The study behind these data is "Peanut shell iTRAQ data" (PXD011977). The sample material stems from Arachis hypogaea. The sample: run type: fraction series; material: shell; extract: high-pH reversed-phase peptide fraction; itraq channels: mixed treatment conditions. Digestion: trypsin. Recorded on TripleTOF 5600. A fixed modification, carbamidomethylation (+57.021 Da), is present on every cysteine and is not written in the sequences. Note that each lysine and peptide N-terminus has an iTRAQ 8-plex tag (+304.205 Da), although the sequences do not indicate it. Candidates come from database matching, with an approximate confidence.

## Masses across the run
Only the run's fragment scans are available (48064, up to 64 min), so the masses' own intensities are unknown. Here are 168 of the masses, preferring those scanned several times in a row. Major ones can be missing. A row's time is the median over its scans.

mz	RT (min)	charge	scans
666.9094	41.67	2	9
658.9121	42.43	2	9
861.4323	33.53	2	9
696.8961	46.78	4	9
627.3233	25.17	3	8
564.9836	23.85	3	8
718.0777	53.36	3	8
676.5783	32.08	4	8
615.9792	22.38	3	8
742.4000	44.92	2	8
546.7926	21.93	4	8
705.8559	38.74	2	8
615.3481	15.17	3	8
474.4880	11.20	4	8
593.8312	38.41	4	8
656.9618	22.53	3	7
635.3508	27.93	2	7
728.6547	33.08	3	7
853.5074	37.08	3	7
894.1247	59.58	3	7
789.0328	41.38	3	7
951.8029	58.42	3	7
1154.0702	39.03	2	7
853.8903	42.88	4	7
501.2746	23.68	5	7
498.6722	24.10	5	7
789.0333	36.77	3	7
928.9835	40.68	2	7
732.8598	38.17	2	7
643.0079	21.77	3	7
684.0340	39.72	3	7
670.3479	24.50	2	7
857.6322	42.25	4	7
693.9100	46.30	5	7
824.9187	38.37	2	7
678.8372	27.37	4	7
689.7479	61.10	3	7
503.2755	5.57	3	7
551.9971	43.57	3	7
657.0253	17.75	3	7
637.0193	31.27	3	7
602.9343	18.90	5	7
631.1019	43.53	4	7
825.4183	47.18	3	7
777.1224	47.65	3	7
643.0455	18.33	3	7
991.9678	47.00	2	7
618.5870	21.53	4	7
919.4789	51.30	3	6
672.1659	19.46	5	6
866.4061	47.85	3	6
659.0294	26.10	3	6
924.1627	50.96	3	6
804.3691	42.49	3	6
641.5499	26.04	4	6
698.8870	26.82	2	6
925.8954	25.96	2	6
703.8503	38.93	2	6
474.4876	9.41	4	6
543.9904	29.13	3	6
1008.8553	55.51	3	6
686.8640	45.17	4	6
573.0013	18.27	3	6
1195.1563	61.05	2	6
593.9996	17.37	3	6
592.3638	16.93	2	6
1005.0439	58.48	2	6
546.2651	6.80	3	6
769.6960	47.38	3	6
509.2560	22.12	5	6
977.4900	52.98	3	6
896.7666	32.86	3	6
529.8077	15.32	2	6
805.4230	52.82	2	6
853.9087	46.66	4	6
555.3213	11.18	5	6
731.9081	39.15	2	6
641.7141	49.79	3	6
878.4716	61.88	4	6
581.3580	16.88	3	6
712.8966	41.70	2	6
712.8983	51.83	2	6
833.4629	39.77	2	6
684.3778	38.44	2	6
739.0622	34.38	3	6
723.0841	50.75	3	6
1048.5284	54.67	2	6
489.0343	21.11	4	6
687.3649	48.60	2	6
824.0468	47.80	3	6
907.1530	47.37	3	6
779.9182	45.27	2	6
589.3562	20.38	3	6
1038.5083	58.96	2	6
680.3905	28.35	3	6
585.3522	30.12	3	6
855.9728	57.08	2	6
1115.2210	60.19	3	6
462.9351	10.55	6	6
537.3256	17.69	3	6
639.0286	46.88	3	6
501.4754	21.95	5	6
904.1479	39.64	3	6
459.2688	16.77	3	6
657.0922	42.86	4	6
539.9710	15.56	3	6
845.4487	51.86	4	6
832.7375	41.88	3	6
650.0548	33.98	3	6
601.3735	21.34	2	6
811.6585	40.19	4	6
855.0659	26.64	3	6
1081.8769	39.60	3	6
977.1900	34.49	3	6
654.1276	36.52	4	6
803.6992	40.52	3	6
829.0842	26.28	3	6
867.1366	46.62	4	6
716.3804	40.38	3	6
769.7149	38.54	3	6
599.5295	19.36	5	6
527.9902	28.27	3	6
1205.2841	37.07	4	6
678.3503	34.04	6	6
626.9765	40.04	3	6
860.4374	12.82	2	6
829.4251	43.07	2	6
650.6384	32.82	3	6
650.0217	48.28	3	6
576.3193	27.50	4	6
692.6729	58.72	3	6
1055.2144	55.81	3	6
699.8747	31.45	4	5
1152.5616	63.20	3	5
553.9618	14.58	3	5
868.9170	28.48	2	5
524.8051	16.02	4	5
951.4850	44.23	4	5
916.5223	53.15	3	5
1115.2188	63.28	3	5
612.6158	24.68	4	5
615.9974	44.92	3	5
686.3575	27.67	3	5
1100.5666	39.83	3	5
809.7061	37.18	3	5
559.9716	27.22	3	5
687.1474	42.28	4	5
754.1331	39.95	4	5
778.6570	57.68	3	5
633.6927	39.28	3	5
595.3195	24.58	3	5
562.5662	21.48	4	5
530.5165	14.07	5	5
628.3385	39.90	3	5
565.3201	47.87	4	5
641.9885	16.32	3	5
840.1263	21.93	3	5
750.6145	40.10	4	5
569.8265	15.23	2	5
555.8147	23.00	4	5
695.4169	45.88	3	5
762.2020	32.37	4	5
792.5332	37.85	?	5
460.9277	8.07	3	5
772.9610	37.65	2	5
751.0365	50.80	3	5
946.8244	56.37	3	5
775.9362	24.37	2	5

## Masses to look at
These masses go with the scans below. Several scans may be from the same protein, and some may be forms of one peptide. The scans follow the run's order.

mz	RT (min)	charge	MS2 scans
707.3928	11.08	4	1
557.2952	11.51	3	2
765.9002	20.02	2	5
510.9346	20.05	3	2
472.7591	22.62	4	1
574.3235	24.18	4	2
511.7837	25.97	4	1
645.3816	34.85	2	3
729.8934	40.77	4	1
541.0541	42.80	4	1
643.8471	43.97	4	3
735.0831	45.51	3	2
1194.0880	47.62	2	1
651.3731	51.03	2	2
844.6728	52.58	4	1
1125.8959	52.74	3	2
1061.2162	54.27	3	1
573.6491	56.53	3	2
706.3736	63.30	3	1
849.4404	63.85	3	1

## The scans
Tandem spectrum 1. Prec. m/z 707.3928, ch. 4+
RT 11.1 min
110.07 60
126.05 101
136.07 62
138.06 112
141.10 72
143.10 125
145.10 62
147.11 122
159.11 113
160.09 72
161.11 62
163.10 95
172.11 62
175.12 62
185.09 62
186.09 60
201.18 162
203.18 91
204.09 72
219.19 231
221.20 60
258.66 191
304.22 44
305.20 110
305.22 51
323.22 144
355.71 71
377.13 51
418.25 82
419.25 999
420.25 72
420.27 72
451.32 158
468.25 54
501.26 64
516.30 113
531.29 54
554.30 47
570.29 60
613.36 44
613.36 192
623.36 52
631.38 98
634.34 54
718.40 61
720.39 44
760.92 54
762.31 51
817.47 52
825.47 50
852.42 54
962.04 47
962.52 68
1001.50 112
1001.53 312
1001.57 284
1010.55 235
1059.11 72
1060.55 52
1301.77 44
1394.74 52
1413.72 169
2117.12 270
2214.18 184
Possible peptides:
1. NPPPPPSSVESKPSVQASVASR, firm
From: non-specific serine/threonine protein kinase (Ahy_B08g090914, A0A444Y0U7)
Matched peaks:
  175.12 y1
  817.47 y8
  1001.53 y10
  501.26 y10²⁺
  760.92 y12²⁺
  825.47 y13²⁺
  1010.55 y17²⁺
  2117.12 y18
  2214.18 y19
  419.25 b1
  516.30 b2
  613.36 b3
  962.04 b13²⁺
  1060.55 b8-H2O

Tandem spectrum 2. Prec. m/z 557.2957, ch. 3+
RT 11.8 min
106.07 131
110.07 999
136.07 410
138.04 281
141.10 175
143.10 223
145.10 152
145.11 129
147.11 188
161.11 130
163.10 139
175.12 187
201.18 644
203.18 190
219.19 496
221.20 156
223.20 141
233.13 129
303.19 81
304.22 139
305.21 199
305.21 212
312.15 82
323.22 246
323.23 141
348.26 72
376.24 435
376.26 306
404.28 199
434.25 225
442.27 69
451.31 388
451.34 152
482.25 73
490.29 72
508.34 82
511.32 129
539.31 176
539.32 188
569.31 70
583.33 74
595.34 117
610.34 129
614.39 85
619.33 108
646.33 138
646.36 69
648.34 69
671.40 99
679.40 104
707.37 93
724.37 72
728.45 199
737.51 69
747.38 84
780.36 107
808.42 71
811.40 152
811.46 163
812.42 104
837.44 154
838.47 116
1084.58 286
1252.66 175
Possible peptides:
1. AYASNMGGYK, firm
From: Glucose-1-phosphate adenylyltransferase (Ahy_B07g088868, A0A444YFQ5)
Matched peaks:
  451.31 y1
  614.39 y2
  671.40 y3
  376.24 b1
  539.31 b2
  610.34 b3
  811.40 b5
  348.26 a1
  511.32 a2
  136.07 immonium Y
  305.21 intact tag

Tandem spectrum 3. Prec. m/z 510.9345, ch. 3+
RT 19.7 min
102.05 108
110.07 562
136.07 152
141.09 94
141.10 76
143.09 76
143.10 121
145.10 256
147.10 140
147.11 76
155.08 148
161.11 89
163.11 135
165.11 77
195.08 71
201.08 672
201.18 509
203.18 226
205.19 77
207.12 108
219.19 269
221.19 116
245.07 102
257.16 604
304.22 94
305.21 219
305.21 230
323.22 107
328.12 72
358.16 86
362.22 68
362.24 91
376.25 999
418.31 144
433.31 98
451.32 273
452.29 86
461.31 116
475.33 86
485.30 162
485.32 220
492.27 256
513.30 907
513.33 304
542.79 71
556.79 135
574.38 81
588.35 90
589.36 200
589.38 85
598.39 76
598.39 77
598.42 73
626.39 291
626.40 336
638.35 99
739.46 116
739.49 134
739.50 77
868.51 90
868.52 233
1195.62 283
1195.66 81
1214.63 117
Possible peptides:
1. AHILEDETVEA, firm
From: Small ribosomal subunit protein uS5 (Ahy_A03g010797, A0A445DNJ4)
Matched peaks:
  376.25 b1
  513.30 b2
  257.16 b2²⁺
  626.40 b3
  868.52 b5
  492.27 b6²⁺
  556.79 b7²⁺
  201.08 y2-H2O
  1195.62 b8-H2O
  598.39 a3
  358.16 internal-LED
  102.05 immonium E
  110.07 immonium H
  305.21 intact tag

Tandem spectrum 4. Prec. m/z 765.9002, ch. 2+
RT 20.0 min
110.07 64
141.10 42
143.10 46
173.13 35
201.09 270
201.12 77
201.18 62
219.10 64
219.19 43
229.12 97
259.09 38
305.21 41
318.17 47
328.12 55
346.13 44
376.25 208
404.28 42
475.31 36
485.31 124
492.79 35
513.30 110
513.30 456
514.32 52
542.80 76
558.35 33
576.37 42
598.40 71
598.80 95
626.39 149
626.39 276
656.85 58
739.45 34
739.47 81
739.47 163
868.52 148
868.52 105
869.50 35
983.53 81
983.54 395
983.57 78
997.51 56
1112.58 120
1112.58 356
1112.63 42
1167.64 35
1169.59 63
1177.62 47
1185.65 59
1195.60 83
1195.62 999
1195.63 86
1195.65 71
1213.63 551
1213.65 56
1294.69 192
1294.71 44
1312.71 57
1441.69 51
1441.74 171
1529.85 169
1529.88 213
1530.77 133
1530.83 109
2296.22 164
Same neutral mass as scan 3, in a different charge state and at about the same time. Recurring here: that scan's b1, b2, b3 and b5.
Possible peptides:
1. AHILEDETVEA, firm
From: Small ribosomal subunit protein uS5 (Ahy_A03g010797, A0A445DNJ4)
Matched peaks:
  219.10 y2
  318.17 y3
  376.25 b1
  513.30 b2
  626.39 b3
  739.47 b4
  868.52 b5
  983.54 b6
  1112.58 b7
  1213.63 b8
  1312.71 b9
  656.85 b9²⁺
  1441.74 b10
  201.09 y2-H2O
  1195.63 b8-H2O
  1294.69 b9-H2O
  485.31 a2
  598.40 a3
  173.13 internal-TV-CO
  201.12 internal-TV
  229.12 internal-VE
  110.07 immonium H
  305.21 intact tag

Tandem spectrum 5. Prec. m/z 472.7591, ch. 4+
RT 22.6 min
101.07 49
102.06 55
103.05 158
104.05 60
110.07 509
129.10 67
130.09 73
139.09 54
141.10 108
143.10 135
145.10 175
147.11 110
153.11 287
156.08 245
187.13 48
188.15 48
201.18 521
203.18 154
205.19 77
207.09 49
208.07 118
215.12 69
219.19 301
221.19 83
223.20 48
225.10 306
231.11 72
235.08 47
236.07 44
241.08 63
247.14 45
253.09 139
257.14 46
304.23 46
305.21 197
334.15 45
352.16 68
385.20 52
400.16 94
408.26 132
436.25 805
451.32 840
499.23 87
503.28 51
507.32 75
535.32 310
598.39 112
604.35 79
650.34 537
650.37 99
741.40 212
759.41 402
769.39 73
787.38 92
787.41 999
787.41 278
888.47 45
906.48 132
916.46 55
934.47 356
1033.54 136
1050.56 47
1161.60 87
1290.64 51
Possible peptides:
1. MVNHFVEEFK, firm
From: Heat shock cognate 70 kDa protein (Ahy_B04g071773, A0A444ZLL1)
Matched peaks:
  451.32 y1
  598.39 y2
  436.25 b1
  535.32 b2
  1161.60 b7
  1290.64 b8
  769.39 b4-NH3
  385.20 b4-NH3²⁺
  916.46 b5-NH3
  408.26 a1
  102.06 immonium E
  104.05 immonium M
  110.07 immonium H
  305.21 intact tag

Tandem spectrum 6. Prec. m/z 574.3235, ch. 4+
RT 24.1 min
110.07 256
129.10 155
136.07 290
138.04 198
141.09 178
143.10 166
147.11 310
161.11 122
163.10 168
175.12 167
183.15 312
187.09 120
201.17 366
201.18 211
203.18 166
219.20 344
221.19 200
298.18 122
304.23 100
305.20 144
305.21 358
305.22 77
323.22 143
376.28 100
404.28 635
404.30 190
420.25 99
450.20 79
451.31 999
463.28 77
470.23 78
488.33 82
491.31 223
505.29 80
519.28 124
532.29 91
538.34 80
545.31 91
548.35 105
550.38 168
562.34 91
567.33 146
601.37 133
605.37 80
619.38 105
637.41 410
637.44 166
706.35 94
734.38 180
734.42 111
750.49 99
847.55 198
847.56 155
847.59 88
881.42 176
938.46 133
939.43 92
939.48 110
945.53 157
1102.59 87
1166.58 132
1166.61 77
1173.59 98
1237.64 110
Possible peptides:
1. VSQDM[+15.9949]GVEAPIPISVK, firm
From: Mitochondrial Rho GTPase (DS421_19g652850, A0A6B9V6X6)
Matched peaks:
  451.31 y1
  550.38 y2
  637.41 y3
  750.49 y4
  847.56 y5
  404.28 b1
  491.31 b2
  619.38 b3
  734.38 b4
  881.42 b5
  938.46 b6
  1166.58 b8
  601.37 b3-H2O
  1173.59 b9-CH4SO
  376.28 a1

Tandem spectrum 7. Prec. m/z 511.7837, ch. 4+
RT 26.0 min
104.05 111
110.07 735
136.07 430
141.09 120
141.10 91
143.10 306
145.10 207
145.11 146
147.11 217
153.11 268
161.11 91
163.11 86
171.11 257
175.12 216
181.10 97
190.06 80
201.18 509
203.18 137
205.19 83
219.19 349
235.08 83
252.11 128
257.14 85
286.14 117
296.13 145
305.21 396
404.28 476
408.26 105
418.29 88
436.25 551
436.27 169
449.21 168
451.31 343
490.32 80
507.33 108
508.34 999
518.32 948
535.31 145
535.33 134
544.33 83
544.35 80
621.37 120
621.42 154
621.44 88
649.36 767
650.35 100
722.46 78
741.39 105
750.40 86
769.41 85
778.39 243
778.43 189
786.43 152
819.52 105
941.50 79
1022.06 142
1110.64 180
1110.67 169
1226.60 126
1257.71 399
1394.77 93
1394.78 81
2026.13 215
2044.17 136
Possible peptides:
1. MVNHFVEEFKR, good
From: Heat shock cognate 70 kDa protein (Ahy_B04g071773, A0A444ZLL1)
Matched peaks:
  175.12 y1
  436.25 b1
  535.31 b2
  649.36 b3
  786.43 b4
  769.41 b4-NH3
  408.26 a1
  507.33 a2
  621.37 a3
  104.05 immonium M
  110.07 immonium H

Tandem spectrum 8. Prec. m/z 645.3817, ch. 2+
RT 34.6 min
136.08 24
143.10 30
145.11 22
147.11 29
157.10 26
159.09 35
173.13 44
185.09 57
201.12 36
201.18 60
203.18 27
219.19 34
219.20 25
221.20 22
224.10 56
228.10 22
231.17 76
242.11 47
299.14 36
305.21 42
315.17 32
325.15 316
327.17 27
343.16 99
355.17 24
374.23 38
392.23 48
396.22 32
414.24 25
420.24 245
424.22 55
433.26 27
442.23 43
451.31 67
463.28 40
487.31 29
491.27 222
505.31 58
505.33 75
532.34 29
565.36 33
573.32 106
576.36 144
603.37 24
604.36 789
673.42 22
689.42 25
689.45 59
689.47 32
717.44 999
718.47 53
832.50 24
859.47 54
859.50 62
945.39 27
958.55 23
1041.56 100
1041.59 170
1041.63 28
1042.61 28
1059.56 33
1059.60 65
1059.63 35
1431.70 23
Possible peptides:
1. DALIPSGTVI, fair
From: Glucose-1-phosphate adenylyltransferase (Ahy_B07g088868, A0A444YFQ5), if the peptide is right
Matched peaks:
  231.17 y2
  573.32 y6
  420.24 b1
  491.27 b2
  604.36 b3
  717.44 b4
  958.55 b7
  1059.60 b8
  1041.59 b8-H2O
  463.28 a2
  576.36 a3
  689.45 a4
  157.10 internal-PS-CO
  173.13 internal-TV-CO
  185.09 internal-PS
  201.12 internal-TV
  224.10 internal-PSG-H2O
  242.11 internal-PSG
  343.16 internal-PSGT
  442.23 internal-PSGTV
  305.21 intact tag

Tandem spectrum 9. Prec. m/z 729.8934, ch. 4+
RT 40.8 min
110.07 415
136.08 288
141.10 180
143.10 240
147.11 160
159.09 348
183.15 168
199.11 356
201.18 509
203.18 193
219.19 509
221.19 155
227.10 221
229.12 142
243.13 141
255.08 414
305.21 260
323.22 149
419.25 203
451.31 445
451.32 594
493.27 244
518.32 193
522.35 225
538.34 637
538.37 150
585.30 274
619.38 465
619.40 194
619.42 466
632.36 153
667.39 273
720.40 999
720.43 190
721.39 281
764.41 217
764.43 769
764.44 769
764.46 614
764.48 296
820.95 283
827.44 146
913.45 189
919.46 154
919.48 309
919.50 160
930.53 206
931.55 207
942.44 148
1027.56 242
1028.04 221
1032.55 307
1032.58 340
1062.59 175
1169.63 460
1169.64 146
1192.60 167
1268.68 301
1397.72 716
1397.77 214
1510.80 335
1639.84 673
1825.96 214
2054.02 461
Possible peptides:
1. NVNTGELHVEIEWLDVPESK, firm
From: C2 domain-containing protein (Ahy_A04g020162, A0A445DHA9)
Matched peaks:
  451.32 y1
  538.34 y2
  667.39 y3
  764.44 y4
  419.25 b1
  518.32 b2
  632.36 b3
  919.48 b6
  1032.55 b7
  1169.63 b8
  585.30 b8²⁺
  1268.68 b9
  1397.72 b10
  1510.80 b11
  1639.84 b12
  1825.96 b13
  913.45 b13²⁺
  2054.02 b15
  110.07 immonium H
  159.09 immonium W
  305.21 intact tag

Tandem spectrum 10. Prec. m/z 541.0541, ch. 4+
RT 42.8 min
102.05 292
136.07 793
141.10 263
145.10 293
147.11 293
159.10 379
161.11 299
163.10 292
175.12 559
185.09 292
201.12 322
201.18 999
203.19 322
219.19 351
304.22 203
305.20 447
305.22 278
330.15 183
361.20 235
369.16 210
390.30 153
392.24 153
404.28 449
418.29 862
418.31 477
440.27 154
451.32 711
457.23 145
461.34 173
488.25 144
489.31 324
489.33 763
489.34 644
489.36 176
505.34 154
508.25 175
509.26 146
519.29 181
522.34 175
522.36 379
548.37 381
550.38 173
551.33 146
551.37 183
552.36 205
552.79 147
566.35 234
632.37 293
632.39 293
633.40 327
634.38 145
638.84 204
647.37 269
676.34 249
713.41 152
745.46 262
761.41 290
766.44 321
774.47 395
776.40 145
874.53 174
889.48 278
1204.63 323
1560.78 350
Possible peptides: no confident match

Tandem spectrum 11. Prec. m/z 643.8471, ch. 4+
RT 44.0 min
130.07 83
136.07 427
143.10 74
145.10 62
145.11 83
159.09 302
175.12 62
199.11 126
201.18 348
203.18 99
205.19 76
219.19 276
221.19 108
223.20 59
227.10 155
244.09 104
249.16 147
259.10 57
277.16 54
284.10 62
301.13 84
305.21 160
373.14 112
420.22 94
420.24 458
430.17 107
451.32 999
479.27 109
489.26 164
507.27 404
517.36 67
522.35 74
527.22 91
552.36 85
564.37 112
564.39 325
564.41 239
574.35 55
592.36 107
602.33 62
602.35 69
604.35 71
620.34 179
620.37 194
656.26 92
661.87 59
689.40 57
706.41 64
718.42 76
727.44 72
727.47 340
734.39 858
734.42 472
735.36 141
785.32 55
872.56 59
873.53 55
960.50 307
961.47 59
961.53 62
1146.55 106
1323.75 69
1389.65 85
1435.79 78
Possible peptides:
1. DSLNPEWNEELTLYIK, firm
From: C2 domain-containing protein (Ahy_A04g020162, A0A445DHA9)
Matched peaks:
  451.32 y1
  564.39 y2
  727.47 y3
  592.36 y7²⁺
  420.24 b1
  507.27 b2
  620.37 b3
  734.39 b4
  960.50 b6
  1146.55 b7
  1389.65 b9
  489.26 b2-H2O
  602.35 b3-H2O
  479.27 a2
  244.09 internal-NE
  301.13 internal-WN
  430.17 internal-EWN
  527.22 internal-NPEW
  656.26 internal-PEWNE
  136.07 immonium Y
  159.09 immonium W
  305.21 intact tag

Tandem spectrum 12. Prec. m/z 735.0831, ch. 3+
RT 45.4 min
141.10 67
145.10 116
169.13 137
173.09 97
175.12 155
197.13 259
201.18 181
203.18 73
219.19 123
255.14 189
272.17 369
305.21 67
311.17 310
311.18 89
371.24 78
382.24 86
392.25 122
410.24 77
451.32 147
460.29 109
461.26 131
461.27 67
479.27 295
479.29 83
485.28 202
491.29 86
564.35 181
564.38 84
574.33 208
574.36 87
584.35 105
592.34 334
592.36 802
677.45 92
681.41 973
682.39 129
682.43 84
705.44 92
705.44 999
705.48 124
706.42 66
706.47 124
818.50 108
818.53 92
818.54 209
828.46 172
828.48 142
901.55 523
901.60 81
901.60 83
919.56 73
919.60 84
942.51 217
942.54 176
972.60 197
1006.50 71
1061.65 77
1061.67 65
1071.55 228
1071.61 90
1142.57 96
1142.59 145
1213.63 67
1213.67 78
Possible peptides:
1. SSLIITAAAENFPVNVPR, firm
From: Mitochondrial Rho GTPase (DS421_19g652850, A0A6B9V6X6)
Matched peaks:
  175.12 y1
  272.17 y2
  371.24 y3
  485.28 y4
  584.35 y5
  681.41 y6
  828.48 y7
  942.51 y8
  1071.55 y9
  1142.59 y10
  1213.63 y11
  392.25 b1
  479.27 b2
  592.36 b3
  705.44 b4
  818.53 b5
  1061.65 b8
  255.14 y2-NH3
  461.26 b2-H2O
  901.55 b6-H2O
  972.60 b7-H2O
  564.38 a3
  677.45 a4
  169.13 internal-PV-CO
  173.09 internal-TA
  197.13 internal-PV
  305.21 intact tag

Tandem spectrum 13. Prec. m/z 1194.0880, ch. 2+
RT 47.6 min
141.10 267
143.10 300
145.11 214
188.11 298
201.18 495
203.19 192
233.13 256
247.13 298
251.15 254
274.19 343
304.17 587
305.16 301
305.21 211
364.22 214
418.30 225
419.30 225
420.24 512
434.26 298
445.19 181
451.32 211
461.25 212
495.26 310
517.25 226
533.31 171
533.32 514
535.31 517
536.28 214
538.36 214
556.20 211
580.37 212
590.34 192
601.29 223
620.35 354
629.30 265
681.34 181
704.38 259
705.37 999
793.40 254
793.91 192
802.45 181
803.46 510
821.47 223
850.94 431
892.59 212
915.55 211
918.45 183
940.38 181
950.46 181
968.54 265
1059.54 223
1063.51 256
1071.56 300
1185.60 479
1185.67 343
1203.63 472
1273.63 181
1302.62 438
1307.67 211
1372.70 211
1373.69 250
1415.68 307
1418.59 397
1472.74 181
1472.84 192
Possible peptides: no peptide assigned

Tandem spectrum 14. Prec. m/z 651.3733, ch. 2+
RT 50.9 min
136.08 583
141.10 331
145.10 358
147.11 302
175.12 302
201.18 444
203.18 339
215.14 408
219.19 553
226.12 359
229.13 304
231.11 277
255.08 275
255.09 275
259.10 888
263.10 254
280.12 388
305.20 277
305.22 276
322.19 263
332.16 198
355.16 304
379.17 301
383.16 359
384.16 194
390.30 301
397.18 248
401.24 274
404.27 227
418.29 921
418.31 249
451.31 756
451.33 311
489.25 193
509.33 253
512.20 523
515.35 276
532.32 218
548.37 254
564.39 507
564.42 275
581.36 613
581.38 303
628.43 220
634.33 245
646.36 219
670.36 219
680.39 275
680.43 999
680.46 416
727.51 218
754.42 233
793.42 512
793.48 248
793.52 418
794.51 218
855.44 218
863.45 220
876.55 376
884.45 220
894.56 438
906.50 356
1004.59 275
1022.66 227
Possible peptides:
1. IYVLTQFN, firm
From: Glucose-1-phosphate adenylyltransferase (Ahy_B07g088868, A0A444YFQ5)
Matched peaks:
  280.12 y2
  884.45 y7
  418.29 b1
  581.36 b2
  680.43 b3
  793.52 b4
  894.56 b5
  876.55 b5-H2O
  1004.59 b6-H2O
  390.30 a1
  136.08 immonium Y

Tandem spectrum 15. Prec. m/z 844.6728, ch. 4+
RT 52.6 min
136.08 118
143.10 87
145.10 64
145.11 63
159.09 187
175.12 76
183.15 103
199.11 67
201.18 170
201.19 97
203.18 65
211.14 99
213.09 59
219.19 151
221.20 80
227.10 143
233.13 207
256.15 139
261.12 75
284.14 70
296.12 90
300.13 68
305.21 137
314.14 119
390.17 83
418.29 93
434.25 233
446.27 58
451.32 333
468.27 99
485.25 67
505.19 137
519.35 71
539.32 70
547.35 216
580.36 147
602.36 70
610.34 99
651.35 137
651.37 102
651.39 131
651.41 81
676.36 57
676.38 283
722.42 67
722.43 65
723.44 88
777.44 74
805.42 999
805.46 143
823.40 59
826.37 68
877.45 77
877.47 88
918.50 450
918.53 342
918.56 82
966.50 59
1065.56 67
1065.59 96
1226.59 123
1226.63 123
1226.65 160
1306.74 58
Possible peptides:
1. ELEELFSTAPESPWTGAPYEDAAEK, firm
From: Mitochondrial Rho GTPase (DS421_19g652850, A0A6B9V6X6)
Matched peaks:
  451.32 y1
  580.36 y2
  651.39 y3
  722.43 y4
  966.50 y6
  1226.63 y8
  434.25 b1
  547.35 b2
  676.38 b3
  805.42 b4
  918.50 b5
  1065.56 b6
  519.35 a2
  199.11 internal-PE-CO
  227.10 internal-PE
  233.13 internal-PY-CO
  261.12 internal-PY
  296.12 internal-PES-H2O
  314.14 internal-PES
  505.19 internal-PYED
  136.08 immonium Y
  159.09 immonium W
  305.21 intact tag

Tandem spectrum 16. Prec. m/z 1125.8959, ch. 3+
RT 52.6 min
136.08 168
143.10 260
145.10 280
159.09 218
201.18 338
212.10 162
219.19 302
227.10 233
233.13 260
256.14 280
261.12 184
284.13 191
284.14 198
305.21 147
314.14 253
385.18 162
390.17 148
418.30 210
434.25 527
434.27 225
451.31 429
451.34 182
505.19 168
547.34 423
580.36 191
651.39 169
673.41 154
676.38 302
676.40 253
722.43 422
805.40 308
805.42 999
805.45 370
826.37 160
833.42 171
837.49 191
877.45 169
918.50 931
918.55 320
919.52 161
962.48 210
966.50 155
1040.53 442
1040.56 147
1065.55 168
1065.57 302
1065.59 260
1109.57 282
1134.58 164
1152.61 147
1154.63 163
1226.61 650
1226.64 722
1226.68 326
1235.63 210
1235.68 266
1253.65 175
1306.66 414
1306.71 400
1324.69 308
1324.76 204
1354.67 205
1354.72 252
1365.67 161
Same neutral mass as scan 15, in a different charge state and at about the same time. Shared peaks include that scan's b5, b6, y1, y2, y3, y4, y6 and y8.
Possible peptides:
1. ELEELFSTAPESPWTGAPYEDAAEK, firm
From: Mitochondrial Rho GTPase (DS421_19g652850, A0A6B9V6X6)
Matched peaks:
  451.31 y1
  580.36 y2
  651.39 y3
  722.43 y4
  966.50 y6
  1226.61 y8
  1354.67 y10
  434.25 b1
  547.34 b2
  676.38 b3
  805.42 b4
  918.50 b5
  1065.57 b6
  1152.61 b7
  1253.65 b8
  1324.69 b9
  1134.58 b7-H2O
  1235.63 b8-H2O
  1306.66 b9-H2O
  227.10 internal-PE
  233.13 internal-PY-CO
  261.12 internal-PY
  385.18 internal-PWT
  505.19 internal-PYED
  136.08 immonium Y
  159.09 immonium W

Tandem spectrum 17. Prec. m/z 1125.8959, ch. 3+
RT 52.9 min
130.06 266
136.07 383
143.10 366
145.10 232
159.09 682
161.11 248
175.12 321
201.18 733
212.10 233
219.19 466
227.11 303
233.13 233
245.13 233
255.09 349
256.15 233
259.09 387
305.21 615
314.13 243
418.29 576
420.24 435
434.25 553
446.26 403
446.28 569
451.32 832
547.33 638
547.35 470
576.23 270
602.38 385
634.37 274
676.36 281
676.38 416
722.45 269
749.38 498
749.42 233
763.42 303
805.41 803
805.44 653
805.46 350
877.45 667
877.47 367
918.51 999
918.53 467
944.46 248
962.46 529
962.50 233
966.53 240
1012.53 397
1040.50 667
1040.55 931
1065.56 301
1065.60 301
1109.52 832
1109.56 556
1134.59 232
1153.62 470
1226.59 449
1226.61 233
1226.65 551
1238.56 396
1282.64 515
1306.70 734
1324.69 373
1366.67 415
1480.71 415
The same precursor as scan 16 and at about the same time. The peaks in common include scan 16's b1, b2, b3, b4, b5, b9, y1 and y8.
Possible peptides:
1. ELEELFSTAPESPWTGAPYEDAAEK, good
From: Mitochondrial Rho GTPase (DS421_19g652850, A0A6B9V6X6)
Matched peaks:
  451.32 y1
  1226.61 y8
  434.25 b1
  547.33 b2
  676.38 b3
  805.44 b4
  918.51 b5
  1065.60 b6
  1324.69 b9
  634.37 y3-NH3
  1134.59 b7-H2O
  1306.70 b9-H2O
  136.07 immonium Y
  159.09 immonium W
  305.21 intact tag

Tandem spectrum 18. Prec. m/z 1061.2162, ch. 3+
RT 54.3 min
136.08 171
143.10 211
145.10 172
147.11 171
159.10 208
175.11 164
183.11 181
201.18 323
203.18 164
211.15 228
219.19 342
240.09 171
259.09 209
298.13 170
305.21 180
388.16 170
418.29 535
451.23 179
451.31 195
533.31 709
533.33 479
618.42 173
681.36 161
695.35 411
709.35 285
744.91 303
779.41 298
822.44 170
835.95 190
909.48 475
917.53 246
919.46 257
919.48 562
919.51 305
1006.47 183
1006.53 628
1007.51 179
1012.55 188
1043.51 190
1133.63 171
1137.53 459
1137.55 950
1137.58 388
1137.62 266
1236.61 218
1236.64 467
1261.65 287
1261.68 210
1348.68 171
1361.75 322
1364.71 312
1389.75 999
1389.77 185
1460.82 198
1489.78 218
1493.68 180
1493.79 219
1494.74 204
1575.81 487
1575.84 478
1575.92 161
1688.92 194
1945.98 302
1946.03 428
Possible peptides:
1. LDLRDESQQVSLEQVMSPIMQQFR, firm
From: Mitochondrial Rho GTPase (DS421_19g652850, A0A6B9V6X6)
Matched peaks:
  709.35 y5
  822.44 y6
  919.48 y7
  1006.53 y8
  1137.55 y9
  1236.61 y10
  1364.71 y11
  418.29 b1
  533.33 b2
  917.53 b5
  1133.63 b7
  1261.68 b8
  1389.75 b9
  744.91 b10²⁺
  1575.84 b11
  1688.92 b12
  909.48 b13²⁺
  1946.03 b14
  779.41 b11-H2O²⁺
  835.95 b12-H2O²⁺
  618.42 a3
  211.15 internal-PI

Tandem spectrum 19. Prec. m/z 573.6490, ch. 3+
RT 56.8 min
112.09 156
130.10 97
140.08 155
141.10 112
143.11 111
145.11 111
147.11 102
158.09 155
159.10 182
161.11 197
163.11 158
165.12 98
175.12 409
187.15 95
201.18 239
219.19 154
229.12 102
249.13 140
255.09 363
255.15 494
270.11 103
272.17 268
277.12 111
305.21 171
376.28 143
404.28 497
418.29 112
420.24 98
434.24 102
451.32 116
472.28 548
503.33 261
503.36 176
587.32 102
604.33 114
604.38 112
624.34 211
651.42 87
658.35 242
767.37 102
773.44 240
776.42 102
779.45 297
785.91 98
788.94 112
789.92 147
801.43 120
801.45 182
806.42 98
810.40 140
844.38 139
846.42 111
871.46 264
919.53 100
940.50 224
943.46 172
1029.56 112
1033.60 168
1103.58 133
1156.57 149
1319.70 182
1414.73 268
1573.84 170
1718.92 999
Possible peptides: unidentified

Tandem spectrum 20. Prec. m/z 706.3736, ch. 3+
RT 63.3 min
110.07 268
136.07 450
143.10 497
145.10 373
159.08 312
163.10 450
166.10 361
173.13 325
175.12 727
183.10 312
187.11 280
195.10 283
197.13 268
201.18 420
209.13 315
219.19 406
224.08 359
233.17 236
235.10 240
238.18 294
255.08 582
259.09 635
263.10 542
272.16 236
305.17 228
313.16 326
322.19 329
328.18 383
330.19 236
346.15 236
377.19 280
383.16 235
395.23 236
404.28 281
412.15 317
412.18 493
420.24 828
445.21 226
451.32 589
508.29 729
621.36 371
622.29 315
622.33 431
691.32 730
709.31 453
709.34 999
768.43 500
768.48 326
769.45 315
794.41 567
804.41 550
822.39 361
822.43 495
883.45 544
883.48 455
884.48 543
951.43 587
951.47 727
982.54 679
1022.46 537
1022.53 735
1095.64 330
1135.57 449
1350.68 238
Possible peptides:
1. DSDSLEALVDFISVFR, firm
From: PWWP domain-containing protein (Ahy_A05g023441, A0A445D3X3)
Matched peaks:
  175.12 y1
  322.19 y2
  508.29 y4
  621.36 y5
  768.43 y6
  883.48 y7
  982.54 y8
  1095.64 y9
  420.24 b1
  622.29 b3
  709.34 b4
  822.43 b5
  951.47 b6
  1135.57 b8
  305.17 y2-NH3
  691.32 b4-H2O
  804.41 b5-H2O

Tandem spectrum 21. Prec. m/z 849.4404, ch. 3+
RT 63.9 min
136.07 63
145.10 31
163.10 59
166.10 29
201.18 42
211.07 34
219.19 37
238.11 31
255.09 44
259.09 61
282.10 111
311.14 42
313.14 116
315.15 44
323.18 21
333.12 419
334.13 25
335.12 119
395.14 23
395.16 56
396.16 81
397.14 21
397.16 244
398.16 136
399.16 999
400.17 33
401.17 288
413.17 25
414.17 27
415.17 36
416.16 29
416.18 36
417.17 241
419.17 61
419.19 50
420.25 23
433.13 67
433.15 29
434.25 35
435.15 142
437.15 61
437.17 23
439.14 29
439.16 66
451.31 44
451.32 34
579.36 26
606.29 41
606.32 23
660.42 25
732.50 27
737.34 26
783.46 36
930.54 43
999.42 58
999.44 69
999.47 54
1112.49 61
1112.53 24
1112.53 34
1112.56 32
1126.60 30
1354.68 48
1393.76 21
Possible peptides:
1. DADMFDLLEYVFGFQK, good
From: 1,3-beta-glucan synthase (Ahy_A03g014009, A0A445DWY8)
Matched peaks:
  451.32 y1
  783.46 y4
  930.54 y5
  606.29 b3
  737.34 b4
  999.44 b6
  1112.53 b7
  136.07 immonium Y

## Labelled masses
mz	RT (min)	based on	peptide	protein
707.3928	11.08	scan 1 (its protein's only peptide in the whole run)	NPPPPPSSVESKPSVQASVASR	non-specific serine/threonine protein kinase (A0A444Y0U7) (rests on one peptide)
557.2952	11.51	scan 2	AYASNMGGYK	Glucose-1-phosphate adenylyltransferase (A0A444YFQ5)
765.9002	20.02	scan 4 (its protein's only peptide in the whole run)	AHILEDETVEA	Small ribosomal subunit protein uS5 (A0A445DNJ4) (rests on one peptide)
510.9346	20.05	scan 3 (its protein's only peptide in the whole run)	AHILEDETVEA	Small ribosomal subunit protein uS5 (A0A445DNJ4) (rests on one peptide)
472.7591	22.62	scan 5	MVNHFVEEFK	Heat shock cognate 70 kDa protein (A0A444ZLL1)
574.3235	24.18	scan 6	VSQDM[+15.9949]GVEAPIPISVK	Mitochondrial Rho GTPase (A0A6B9V6X6)
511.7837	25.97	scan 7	MVNHFVEEFKR	Heat shock cognate 70 kDa protein (A0A444ZLL1)
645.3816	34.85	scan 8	DALIPSGTVI (uncertain)	Glucose-1-phosphate adenylyltransferase (A0A444YFQ5), if the peptide is right
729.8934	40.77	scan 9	NVNTGELHVEIEWLDVPESK	C2 domain-containing protein (A0A445DHA9)
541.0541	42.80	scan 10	not assigned	-
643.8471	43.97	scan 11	DSLNPEWNEELTLYIK	C2 domain-containing protein (A0A445DHA9)
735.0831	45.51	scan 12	SSLIITAAAENFPVNVPR	Mitochondrial Rho GTPase (A0A6B9V6X6)
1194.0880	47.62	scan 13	not assigned	-
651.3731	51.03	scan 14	IYVLTQFN	Glucose-1-phosphate adenylyltransferase (A0A444YFQ5)
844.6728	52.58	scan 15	ELEELFSTAPESPWTGAPYEDAAEK	Mitochondrial Rho GTPase (A0A6B9V6X6)
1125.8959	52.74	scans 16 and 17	ELEELFSTAPESPWTGAPYEDAAEK	Mitochondrial Rho GTPase (A0A6B9V6X6)
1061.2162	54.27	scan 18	LDLRDESQQVSLEQVMSPIMQQFR	Mitochondrial Rho GTPase (A0A6B9V6X6)
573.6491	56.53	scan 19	not assigned	-
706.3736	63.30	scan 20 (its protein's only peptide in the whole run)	DSDSLEALVDFISVFR	PWWP domain-containing protein (A0A445D3X3) (rests on one peptide)
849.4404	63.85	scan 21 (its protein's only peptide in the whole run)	DADMFDLLEYVFGFQK	1,3-beta-glucan synthase (A0A445DWY8) (rests on one peptide)

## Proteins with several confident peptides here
- Scans 2 and 14: 2 peptides of Glucose-1-phosphate adenylyltransferase (Ahy_B07g088868, A0A444YFQ5). These scans cover residues 140-147 and 158-167 of its 521 residues. Scan 8 may belong here too.
- Scans 5 and 7: 2 peptides of Heat shock cognate 70 kDa protein (Ahy_B04g071773, A0A444ZLL1). These scans cover residues 204-214 of its 529 residues.
- Scans 6, 12, 15, 16, 17 and 18: 4 peptides of Mitochondrial Rho GTPase (DS421_19g652850, A0A6B9V6X6). These scans cover residues 30-47, 129-152, 340-364 and 561-576 of its 671 residues.
- Scans 9 and 11: 2 peptides of C2 domain-containing protein (Ahy_A04g020162, A0A445DHA9). These scans cover residues 46-61 and 144-163 of its 170 residues.